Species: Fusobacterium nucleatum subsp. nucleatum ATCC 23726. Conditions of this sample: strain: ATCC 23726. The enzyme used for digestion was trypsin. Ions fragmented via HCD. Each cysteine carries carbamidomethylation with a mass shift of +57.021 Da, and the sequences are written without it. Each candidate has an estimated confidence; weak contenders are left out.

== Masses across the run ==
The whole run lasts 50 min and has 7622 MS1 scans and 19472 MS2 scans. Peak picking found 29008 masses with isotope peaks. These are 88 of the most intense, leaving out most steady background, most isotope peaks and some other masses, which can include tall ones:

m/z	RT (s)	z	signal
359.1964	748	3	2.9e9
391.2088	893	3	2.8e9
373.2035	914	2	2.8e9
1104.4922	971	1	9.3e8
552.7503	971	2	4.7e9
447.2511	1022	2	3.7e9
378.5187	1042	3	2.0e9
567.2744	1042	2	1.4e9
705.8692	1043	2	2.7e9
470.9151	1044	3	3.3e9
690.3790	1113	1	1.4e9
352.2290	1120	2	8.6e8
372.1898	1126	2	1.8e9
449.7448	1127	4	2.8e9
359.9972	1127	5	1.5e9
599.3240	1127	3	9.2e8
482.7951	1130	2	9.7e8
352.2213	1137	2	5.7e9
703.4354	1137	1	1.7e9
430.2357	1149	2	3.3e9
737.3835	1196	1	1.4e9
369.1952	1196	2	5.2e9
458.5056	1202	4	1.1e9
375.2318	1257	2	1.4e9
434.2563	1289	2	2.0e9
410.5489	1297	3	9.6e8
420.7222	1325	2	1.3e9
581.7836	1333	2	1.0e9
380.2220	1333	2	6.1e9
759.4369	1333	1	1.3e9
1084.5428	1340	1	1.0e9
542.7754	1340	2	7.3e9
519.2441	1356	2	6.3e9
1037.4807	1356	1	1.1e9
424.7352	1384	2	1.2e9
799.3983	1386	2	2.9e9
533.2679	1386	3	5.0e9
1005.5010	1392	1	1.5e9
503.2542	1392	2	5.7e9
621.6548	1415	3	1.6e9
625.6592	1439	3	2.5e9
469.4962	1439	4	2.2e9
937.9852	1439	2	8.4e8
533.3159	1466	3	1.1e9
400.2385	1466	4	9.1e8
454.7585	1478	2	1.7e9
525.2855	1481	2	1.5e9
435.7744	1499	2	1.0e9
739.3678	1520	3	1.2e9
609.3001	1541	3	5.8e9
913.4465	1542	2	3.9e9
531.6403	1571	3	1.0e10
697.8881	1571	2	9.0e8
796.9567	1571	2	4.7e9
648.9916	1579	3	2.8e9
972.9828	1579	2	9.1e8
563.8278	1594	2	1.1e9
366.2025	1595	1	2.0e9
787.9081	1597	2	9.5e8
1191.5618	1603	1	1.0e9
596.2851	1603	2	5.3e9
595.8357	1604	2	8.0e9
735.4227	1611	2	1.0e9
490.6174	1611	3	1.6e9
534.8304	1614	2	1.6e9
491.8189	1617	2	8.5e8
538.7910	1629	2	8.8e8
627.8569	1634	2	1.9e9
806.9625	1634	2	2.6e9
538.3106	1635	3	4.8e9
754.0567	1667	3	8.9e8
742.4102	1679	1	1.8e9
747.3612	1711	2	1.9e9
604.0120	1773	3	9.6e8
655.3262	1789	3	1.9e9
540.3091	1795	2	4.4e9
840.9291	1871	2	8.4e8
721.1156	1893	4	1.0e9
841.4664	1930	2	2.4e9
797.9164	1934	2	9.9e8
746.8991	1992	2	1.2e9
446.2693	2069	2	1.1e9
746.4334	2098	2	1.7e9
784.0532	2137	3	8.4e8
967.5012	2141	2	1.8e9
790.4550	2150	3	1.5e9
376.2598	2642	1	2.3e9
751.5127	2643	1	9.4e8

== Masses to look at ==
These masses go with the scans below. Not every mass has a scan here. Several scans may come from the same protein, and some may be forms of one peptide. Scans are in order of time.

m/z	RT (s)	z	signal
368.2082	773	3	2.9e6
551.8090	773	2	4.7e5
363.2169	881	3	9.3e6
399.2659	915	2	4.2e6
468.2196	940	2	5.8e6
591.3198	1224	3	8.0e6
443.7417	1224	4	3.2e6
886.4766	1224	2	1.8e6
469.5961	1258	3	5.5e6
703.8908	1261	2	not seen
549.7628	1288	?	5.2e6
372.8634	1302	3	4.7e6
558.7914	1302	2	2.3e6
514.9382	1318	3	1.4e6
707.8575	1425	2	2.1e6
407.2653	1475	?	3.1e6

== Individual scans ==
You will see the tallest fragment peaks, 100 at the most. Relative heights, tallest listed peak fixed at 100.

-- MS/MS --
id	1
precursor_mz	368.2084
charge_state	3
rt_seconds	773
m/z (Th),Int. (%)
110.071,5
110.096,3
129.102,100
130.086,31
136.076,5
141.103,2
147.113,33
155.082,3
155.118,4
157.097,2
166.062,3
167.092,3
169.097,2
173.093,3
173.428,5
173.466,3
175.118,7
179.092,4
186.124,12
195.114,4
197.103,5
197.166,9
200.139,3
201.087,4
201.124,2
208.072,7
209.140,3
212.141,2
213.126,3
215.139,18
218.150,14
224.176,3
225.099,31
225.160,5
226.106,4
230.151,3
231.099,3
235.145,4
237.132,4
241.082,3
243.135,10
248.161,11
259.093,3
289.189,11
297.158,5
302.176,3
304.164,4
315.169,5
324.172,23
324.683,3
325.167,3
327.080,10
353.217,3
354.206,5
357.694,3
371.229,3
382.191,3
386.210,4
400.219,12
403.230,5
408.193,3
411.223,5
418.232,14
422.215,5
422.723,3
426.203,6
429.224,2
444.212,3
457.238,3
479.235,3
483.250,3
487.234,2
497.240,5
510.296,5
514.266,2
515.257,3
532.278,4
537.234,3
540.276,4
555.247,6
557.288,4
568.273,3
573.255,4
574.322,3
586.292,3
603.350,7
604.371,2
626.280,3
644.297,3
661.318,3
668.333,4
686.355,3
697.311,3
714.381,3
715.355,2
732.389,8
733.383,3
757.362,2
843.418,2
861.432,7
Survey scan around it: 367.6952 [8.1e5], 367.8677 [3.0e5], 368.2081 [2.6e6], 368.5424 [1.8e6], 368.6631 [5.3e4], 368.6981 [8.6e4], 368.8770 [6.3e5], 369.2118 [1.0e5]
Explained peaks: y1-18 (129.102), y1-17 (130.086), y1 (147.113), y2-18 (200.139), y2-17 (201.124), y2 (218.150), b2-18 (224.176), b2-17 (225.160), y3 (289.189), internal-EGK-18 (297.158), y6^2 (302.176), internal-EGK (315.169), b3-18 (353.217), b3-17 (354.206), y7-18^2 (357.694), b3 (371.229), y4-18 (400.219), y4 (418.232), y8-18^2 (422.215), internal-EEGK (444.212), b4-17 (483.250), b5 (557.288), y6 (603.350), y7-18 (714.381), y7-17 (715.355), y7 (732.389), y8-18 (843.418), y8 (861.432)
Match: KLEEGKEAAK [90%] / KIEEGKEAAK [10%]
Mass alone cannot separate the I and L versions.
Source protein: Uncharacterized protein (HMPREF0397_0092, D5RA57)

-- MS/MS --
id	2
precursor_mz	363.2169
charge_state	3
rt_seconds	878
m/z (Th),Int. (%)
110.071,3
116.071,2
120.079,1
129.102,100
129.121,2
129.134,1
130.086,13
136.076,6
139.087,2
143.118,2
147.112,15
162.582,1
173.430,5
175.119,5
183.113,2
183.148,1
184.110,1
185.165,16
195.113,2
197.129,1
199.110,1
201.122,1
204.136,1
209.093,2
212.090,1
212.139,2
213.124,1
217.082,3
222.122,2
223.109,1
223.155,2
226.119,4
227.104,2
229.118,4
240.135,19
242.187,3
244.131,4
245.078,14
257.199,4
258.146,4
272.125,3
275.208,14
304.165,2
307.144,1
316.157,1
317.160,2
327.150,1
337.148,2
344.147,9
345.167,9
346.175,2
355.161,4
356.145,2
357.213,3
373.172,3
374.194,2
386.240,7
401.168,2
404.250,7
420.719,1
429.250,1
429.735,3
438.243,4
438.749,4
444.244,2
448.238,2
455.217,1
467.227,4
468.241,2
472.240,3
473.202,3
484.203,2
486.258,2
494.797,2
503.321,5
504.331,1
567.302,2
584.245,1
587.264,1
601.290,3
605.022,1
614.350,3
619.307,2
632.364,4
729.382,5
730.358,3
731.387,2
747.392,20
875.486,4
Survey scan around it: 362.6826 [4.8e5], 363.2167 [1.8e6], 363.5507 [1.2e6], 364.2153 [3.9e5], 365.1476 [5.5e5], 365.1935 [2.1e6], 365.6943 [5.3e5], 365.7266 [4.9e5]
Explained peaks: y1-18 (129.102), y1-17 (130.086), y1 (147.112), a2 (185.165), y2-18 (257.199), y2 (275.208), internal-DEV (344.147), internal-KDE-18 (355.161), prec-18^3 (357.213), internal-KDE (373.172), y6^2 (374.194), y3-18 (386.240), y3 (404.250), y7-17^2 (429.735), y7^2 (438.243), internal-KDEV (472.240), internal-IKDE (486.258), y8^2 (494.797), y4 (503.321), y5-18 (614.350), y5 (632.364), y6-18 (729.382), y6-17 (730.358), y6 (747.392), y7 (875.486)
Match: VIKDEVEKK [99%]
Source protein: Uncharacterized protein (HMPREF0397_0092, D5RA57)

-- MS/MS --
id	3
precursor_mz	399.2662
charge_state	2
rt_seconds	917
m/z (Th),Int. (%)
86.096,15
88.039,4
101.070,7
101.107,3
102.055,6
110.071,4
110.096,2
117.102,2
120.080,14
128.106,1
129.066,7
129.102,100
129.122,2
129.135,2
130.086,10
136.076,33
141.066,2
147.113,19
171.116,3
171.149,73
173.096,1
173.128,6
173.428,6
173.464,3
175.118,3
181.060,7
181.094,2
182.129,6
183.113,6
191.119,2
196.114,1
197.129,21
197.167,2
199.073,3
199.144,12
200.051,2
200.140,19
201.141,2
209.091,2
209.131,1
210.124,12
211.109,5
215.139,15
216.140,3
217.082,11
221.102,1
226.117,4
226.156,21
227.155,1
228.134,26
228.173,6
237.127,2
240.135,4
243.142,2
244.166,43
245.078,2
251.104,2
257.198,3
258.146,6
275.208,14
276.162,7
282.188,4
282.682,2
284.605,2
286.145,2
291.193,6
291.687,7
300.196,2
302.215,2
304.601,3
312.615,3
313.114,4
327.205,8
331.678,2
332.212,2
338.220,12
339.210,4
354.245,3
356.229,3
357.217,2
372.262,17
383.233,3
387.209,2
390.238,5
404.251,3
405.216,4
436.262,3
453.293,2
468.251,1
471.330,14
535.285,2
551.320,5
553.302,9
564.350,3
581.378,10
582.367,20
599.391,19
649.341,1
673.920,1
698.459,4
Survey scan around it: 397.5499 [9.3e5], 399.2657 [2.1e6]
Explained peaks: immonium Q (101.070), immonium K (101.107), y1-18 (129.102), y1-17 (130.086), y1 (147.113), a2 (171.149), b2 (199.144), y2-18 (226.156), y2 (244.166), y5-17^2 (291.687), y5^2 (300.196), b3 (327.205), internal-QVK (356.229), y3 (372.262), y4 (471.330), y5-17 (582.367), y5 (599.391), y6 (698.459)
Match: VVQVKPK [99%]
Source protein: Uncharacterized protein (HMPREF0397_0092, D5RA57)

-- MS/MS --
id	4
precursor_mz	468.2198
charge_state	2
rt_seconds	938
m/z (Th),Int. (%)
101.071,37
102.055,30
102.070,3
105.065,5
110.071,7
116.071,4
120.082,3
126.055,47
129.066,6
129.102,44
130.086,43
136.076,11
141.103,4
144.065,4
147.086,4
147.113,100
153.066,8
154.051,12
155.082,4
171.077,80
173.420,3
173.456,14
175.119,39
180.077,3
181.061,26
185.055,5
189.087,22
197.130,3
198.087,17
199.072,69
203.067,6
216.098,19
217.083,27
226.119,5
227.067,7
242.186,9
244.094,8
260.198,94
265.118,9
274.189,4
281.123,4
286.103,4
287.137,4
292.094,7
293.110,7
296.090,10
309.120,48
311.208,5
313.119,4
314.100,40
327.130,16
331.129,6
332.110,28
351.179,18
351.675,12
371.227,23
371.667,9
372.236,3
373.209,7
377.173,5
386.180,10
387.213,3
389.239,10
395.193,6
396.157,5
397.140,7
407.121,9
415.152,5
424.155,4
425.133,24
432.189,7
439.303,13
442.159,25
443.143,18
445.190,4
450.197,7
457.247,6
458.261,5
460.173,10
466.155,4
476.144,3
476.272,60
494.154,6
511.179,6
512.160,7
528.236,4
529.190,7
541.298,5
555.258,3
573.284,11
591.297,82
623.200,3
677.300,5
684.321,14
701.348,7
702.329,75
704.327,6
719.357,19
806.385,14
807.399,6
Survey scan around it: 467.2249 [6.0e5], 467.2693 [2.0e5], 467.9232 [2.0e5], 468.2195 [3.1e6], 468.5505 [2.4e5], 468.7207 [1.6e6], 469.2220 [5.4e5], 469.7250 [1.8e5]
Explained peaks: immonium Q (101.071), a1 (102.055), y1-18 (129.102), y1-17 (130.086), y1 (147.113), internal-DS-18 (185.055), a2 (189.087), internal-SQ-18 (198.087), b2-18 (199.072), internal-DS (203.067), internal-SQ (216.098), b2 (217.083), y2-18 (242.186), internal-QD (244.094), y2 (260.198), internal-DSE-18 (314.100), b3-18 (327.130), internal-DSE (332.110), y6-18^2 (351.179), y6-17^2 (351.675), y3-18 (371.227), y3 (389.239), b4-18 (442.159), b4-17 (443.143), internal-DSEI (445.190), y4-18 (458.261), b4 (460.173), y4 (476.272), b5-18 (529.190), y5-18 (573.284), y5 (591.297), y6-18 (701.348), y6-17 (702.329), y6 (719.357), y7 (806.385)
Match: ESQDSEIK [99%]
Source protein: Uncharacterized protein (HMPREF0397_0092, D5RA57)

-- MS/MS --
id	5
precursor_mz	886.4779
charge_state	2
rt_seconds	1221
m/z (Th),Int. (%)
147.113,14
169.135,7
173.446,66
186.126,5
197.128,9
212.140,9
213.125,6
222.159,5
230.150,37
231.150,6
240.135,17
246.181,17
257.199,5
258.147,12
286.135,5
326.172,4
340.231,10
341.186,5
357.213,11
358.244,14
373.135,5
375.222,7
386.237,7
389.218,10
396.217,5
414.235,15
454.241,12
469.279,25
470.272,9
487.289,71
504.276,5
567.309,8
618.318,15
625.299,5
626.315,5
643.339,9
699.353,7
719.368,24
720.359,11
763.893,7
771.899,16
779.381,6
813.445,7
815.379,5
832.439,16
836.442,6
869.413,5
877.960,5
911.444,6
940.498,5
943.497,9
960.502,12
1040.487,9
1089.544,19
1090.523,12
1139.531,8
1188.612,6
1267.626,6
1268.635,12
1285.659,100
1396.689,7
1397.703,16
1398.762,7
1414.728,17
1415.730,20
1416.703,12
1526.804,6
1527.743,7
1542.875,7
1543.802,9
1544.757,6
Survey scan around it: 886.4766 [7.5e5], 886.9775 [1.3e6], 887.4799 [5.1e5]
Explained peaks: y1 (147.113), internal-PV-28 (169.135), internal-PV (197.128), b2-18 (212.140), b2-17 (213.125), b2 (230.150), internal-KE-18 (240.135), y2 (246.181), internal-KK (257.199), internal-KE (258.147), internal-EPV (326.172), b3-18 (340.231), y3-18 (357.213), b3 (358.244), internal-NEE (373.135), y3 (375.222), internal-KKE (386.237), b4-18 (469.279), b4 (487.289), y4 (504.276), b5-17 (567.309), y5 (618.318), y11^2 (643.339), y12-17^2 (699.353), y6 (719.368), b13^2 (763.893), y13^2 (771.899), y7 (832.439), prec-17^2 (877.960), b8 (940.498), y8 (960.502), y9 (1089.544), y10 (1188.612), y11-17 (1268.635), y11 (1285.659), y12-18 (1396.689), b12 (1397.703), y12 (1414.728), y12 M+1 (1415.730)
Match: TKKEPVEQLTNEEVK [99%]
Source protein: Uncharacterized protein (HMPREF0397_0092, D5RA57)

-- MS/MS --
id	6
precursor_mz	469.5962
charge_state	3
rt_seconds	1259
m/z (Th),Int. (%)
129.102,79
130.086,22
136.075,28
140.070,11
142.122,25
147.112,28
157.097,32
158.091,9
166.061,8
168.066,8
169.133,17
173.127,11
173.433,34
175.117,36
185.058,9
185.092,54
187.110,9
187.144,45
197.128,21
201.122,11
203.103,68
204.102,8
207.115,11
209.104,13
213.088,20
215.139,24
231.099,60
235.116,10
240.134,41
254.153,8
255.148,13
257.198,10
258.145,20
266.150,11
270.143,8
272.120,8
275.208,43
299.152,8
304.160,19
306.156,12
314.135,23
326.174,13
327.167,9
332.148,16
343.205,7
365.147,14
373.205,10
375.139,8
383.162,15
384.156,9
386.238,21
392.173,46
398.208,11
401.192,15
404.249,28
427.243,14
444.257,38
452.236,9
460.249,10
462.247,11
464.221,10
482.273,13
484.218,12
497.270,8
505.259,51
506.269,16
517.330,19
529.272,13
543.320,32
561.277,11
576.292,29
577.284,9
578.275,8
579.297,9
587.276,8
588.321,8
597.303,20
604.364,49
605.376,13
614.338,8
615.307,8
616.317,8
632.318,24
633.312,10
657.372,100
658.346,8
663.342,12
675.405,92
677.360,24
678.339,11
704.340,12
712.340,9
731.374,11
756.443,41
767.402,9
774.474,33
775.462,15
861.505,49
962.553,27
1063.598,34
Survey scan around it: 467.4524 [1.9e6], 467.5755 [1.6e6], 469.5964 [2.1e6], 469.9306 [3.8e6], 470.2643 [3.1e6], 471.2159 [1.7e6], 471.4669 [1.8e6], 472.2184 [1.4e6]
Explained peaks: y1-18 (129.102), y1-17 (130.086), y1 (147.112), a2 (187.144), b2-18 (197.128), b2 (215.139), internal-SVA-18 (240.134), y2-18 (257.198), internal-SVA (258.145), y2 (275.208), internal-TET-18 (314.135), b3-18 (326.174), internal-TET (332.148), y3-18 (386.238), y3 (404.249), y4 (517.330), y5 (604.364), b6 (633.312), y6 (675.405), y7 (774.474), y8 (861.505), y9 (962.553), y10 (1063.598)
Match: ITETTSVASIEKK [99%]
Source protein: Uncharacterized protein (HMPREF0397_0092, D5RA57)
Likely also present: APHPTAGVTAIGCR [z=3] - y1 (175.117), b3 (306.156), y3 (392.173), y4 (505.259), y5 (576.292), b7 (632.318)

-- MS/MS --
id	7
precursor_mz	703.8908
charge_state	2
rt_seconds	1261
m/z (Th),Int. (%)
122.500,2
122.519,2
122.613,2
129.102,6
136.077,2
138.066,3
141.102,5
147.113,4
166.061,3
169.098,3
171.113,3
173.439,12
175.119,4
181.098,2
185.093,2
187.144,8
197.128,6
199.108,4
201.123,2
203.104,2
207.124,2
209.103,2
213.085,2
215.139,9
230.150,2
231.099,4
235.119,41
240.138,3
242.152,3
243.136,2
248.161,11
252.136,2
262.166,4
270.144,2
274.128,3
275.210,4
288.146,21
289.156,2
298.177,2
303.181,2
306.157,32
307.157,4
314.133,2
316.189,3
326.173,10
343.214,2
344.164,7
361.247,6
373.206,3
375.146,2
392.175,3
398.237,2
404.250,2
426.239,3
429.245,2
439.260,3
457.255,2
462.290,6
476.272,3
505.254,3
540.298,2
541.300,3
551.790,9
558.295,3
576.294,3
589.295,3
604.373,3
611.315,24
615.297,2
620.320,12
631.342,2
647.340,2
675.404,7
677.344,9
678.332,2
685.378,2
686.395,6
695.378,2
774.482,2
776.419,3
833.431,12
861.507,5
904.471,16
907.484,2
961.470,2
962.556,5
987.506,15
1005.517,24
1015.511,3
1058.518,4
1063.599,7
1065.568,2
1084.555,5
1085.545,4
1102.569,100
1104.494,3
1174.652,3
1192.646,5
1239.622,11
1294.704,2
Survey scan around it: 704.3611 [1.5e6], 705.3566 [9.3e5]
Same neutral mass as scan 6, at another charge and at about the same time. The peaks in common include that scan's y2, y3, y5, y6, y7, y8, y9 and y10.
Explained peaks: y1-18 (129.102), y1 (147.113), a2 (187.144), b2-18 (197.128), b2 (215.139), y2 (275.210), a3 (316.189), b3-18 (326.173), y3 (404.250), y5 (604.373), b6-18 (615.297), y12^2 (647.340), y6 (675.404), prec-17^2 (695.378), y7 (774.482), y8 (861.507), y9 (962.556), y10 (1063.599), y11-18 (1174.652), y11 (1192.646)
Match: ITETTSVASIEKK [90%]
Source protein: Uncharacterized protein (HMPREF0397_0092, D5RA57)
Likely also present: APHPTAGVTAIGCR [z=2] - b2 (169.098), y1 (175.119), b3 (306.157), y4 (505.254), y5 (576.294), y6 (677.344), y8 (833.431), y9 (904.471), y10 (1005.517), y11 (1102.569), y12 (1239.622)

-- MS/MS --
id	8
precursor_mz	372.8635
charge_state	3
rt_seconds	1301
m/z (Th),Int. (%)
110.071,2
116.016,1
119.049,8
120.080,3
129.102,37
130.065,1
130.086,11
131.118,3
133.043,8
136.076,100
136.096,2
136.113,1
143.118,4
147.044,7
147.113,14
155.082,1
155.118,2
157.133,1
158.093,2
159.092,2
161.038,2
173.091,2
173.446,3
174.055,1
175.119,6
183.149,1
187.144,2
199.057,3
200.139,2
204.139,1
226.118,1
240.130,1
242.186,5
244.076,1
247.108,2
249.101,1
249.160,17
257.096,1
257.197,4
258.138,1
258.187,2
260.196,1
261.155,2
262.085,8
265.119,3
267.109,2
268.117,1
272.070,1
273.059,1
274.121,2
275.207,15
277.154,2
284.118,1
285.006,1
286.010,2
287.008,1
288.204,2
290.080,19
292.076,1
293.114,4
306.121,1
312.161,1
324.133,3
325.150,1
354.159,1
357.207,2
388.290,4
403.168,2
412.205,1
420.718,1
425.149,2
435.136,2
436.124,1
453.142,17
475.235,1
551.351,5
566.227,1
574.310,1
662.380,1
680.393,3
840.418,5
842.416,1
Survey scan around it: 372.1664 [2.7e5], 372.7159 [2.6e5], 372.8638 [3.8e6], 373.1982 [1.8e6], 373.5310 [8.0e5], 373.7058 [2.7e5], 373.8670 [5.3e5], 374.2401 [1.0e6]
Explained peaks: y1-18 (129.102), y1-17 (130.086), immonium C(cam) (133.043), immonium Y (136.076), y1 (147.113), internal-IK (242.186), a2 (249.160), y2-18 (257.197), internal-CE-28 (262.085), internal-EY-28 (265.119), internal-CE-18 (272.070), internal-IC (274.121), y2 (275.207), b2 (277.154), internal-CE (290.080), internal-EY (293.114), y3 (388.290), y6-17^2 (412.205), y6^2 (420.718), internal-CEY (453.142), y4 (551.351), b4 (566.227), y5-18 (662.380), y5 (680.393), y6 (840.418)
Match: YICEYIKK [99%]
Source protein: DegT/DnrJ/EryC1/StrS aminotransferase family protein (HMPREF0397_1958, D5RFH3)

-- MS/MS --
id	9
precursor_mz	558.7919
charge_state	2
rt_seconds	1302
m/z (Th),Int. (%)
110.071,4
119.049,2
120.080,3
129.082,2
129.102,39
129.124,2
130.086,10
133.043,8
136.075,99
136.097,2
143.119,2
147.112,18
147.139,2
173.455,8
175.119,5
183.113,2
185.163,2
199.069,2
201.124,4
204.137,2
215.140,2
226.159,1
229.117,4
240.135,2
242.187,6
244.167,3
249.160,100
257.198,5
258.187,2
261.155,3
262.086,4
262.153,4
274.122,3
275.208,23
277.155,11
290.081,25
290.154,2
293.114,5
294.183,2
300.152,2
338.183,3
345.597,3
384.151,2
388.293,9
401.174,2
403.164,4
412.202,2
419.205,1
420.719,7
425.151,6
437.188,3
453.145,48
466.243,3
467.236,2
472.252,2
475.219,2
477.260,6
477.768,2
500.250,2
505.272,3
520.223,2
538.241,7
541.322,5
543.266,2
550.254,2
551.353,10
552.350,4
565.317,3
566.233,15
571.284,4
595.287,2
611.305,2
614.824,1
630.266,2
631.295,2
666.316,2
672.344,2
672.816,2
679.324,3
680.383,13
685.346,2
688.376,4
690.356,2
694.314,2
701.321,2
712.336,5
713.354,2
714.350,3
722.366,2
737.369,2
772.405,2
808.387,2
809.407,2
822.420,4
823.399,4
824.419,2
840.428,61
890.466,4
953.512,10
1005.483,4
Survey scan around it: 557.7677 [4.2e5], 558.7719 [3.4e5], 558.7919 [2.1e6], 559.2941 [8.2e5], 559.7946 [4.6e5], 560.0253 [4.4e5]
Same neutral mass as scan 8, at another charge and at about the same time. Shared peaks include scan 8's b2, b4, y1, y2, y3, y4, y6 and y6^2.
Explained peaks: y1-18 (129.102), y1-17 (130.086), immonium C(cam) (133.043), immonium Y (136.075), y1 (147.112), internal-IK (242.187), a2 (249.160), y2-18 (257.198), internal-CE-28 (262.086), internal-IC (274.122), y2 (275.208), b2 (277.155), internal-CE (290.081), internal-EY (293.114), y3 (388.293), internal-ICE (403.164), y6-17^2 (412.202), y6^2 (420.719), b3 (437.188), internal-CEY (453.145), y7^2 (477.260), y4 (551.353), b4 (566.233), y6-18 (822.420), y6-17 (823.399), y6 (840.428), y7 (953.512)
Match: YICEYIKK [99%]
Source protein: DegT/DnrJ/EryC1/StrS aminotransferase family protein (HMPREF0397_1958, D5RFH3)

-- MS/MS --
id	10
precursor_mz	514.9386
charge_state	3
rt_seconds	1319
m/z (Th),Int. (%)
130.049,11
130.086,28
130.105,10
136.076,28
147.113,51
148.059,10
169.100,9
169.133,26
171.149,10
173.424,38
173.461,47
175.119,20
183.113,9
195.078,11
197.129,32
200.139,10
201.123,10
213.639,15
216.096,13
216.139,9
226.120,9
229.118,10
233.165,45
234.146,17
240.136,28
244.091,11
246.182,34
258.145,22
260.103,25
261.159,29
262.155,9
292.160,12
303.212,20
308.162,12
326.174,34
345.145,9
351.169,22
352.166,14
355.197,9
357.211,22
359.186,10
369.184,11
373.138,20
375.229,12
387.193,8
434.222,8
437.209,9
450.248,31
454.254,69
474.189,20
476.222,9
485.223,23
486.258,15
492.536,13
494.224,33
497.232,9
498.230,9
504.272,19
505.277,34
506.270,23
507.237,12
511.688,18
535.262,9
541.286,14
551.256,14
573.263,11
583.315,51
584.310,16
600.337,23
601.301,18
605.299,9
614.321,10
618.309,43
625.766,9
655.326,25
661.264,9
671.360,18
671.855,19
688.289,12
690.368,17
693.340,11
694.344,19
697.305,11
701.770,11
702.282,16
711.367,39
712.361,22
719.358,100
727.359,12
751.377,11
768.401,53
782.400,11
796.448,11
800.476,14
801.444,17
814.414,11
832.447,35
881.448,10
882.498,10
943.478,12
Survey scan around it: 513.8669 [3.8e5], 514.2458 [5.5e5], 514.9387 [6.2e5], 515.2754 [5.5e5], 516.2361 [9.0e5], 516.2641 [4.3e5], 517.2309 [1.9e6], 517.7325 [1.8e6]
Compared with scan 5, this peptide measures about 229.15 Da lighter. Recurring here: scan 5's y1, y2, y3, y4, y5, y6 and y7. Moved by the same mass: scan 5's b4 to 258.145 (b2 here), b8 to 711.367 (b6 here).
Explained peaks: y1-17 (130.086), y1 (147.113), b3-18^2 (169.100), b2-18 (240.136), y2 (246.182), b2 (258.145), b5^2 (292.160), internal-EPV-18 (308.162), internal-EPV (326.174), b3 (355.197), y3-18 (357.211), internal-NEE (373.138), y3 (375.229), b8-18^2 (454.254), y4-18 (486.258), y4 (504.272), b5 (583.315), y5 (618.309), b6-17 (694.344), b6 (711.367), y6 (719.358), y7-18 (814.414), y7 (832.447), y8-17 (943.478)
Match: KEPVEQLTNEEVK [99%]
Source protein: Uncharacterized protein (HMPREF0397_0092, D5RA57)

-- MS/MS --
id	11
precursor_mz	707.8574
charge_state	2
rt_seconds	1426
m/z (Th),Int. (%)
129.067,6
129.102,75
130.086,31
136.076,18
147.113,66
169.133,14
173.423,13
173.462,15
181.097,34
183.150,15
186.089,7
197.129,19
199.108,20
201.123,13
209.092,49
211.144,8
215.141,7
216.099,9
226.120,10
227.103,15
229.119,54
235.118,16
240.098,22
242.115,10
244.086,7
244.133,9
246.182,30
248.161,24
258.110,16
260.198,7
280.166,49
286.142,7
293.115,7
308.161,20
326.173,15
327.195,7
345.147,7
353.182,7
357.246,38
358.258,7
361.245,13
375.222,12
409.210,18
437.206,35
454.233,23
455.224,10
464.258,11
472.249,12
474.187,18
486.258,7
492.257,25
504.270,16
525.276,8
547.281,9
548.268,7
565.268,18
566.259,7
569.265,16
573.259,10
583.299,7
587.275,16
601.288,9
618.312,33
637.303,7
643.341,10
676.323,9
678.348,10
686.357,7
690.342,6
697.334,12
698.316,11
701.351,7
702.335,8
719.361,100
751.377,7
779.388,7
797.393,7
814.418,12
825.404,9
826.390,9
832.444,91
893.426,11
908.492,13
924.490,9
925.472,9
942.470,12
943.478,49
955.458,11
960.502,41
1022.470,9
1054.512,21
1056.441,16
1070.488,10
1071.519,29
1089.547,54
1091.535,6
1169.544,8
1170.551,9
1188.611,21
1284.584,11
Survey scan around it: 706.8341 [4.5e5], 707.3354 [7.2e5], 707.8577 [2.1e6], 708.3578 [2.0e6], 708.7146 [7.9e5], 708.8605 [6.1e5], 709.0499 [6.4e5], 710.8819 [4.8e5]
Compared with scan 10, the neutral mass is about 128.09 Da lighter. The peaks in common include scan 10's y1, y2, y3, y4, y5, y6 and y7. Moved by the same mass: that scan's b3 to 227.103 (b2 here).
Explained peaks: y1-18 (129.102), y1-17 (130.086), y1 (147.113), internal-PV-28 (169.133), internal-PV (197.129), a2 (199.108), internal-VE-28 (201.123), b2-18 (209.092), internal-LT (215.141), internal-TN (216.099), b2 (227.103), internal-VE (229.119), internal-EQ-18 (240.098), y2 (246.182), internal-EQ (258.110), b3-18 (308.161), b3 (326.173), y3 (375.222), b4-18 (437.206), internal-PVEQ (454.233), y8-17^2 (472.249), internal-TNEE (474.187), y4-18 (486.258), y4 (504.270), b5-18 (565.268), y5-17 (601.288), y5 (618.312), y11^2 (643.341), b6-18 (678.348), y6-18 (701.351), y6-17 (702.335), y6 (719.361), b7-18 (779.388), b7 (797.393), y7 (832.444), b8-18 (893.426), y8-17 (943.478), y8 (960.502), b9-18 (1022.470), y9-18 (1071.519), y9 (1089.547), b10 (1169.544), b10 M+1 (1170.551), y10 (1188.611)
Match: EPVEQLTNEEVK [99%]
Source protein: Uncharacterized protein (HMPREF0397_0092, D5RA57)

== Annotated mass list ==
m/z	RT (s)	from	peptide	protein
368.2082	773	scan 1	KLEEGKEAAK	Uncharacterized protein (D5RA57)
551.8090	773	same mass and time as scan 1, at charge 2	KLEEGKEAAK	Uncharacterized protein (D5RA57)
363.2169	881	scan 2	VIKDEVEKK	Uncharacterized protein (D5RA57)
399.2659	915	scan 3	VVQVKPK	Uncharacterized protein (D5RA57)
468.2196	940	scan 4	ESQDSEIK	Uncharacterized protein (D5RA57)
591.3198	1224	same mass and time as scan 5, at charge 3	TKKEPVEQLTNEEVK	Uncharacterized protein (D5RA57)
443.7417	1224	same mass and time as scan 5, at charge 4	TKKEPVEQLTNEEVK	Uncharacterized protein (D5RA57)
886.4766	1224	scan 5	TKKEPVEQLTNEEVK	Uncharacterized protein (D5RA57)
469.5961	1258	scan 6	ITETTSVASIEKK	Uncharacterized protein (D5RA57)
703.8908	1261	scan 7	ITETTSVASIEKK	Uncharacterized protein (D5RA57)
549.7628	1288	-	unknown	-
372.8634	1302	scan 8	YICEYIKK	DegT/DnrJ/EryC1/StrS aminotransferase family protein (D5RFH3)
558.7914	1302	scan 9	YICEYIKK	DegT/DnrJ/EryC1/StrS aminotransferase family protein (D5RFH3)
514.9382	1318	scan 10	KEPVEQLTNEEVK	Uncharacterized protein (D5RA57)
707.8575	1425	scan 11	EPVEQLTNEEVK	Uncharacterized protein (D5RA57)
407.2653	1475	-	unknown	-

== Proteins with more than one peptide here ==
- Scans 1, 2, 3, 4, 5, 6, 7, 10 and 11: 8 peptides of Uncharacterized protein (HMPREF0397_0092, D5RA57). These scans cover residues 13-19, 118-130, 150-159, 161-169, 220-227 and 231-245 of its 261 residues.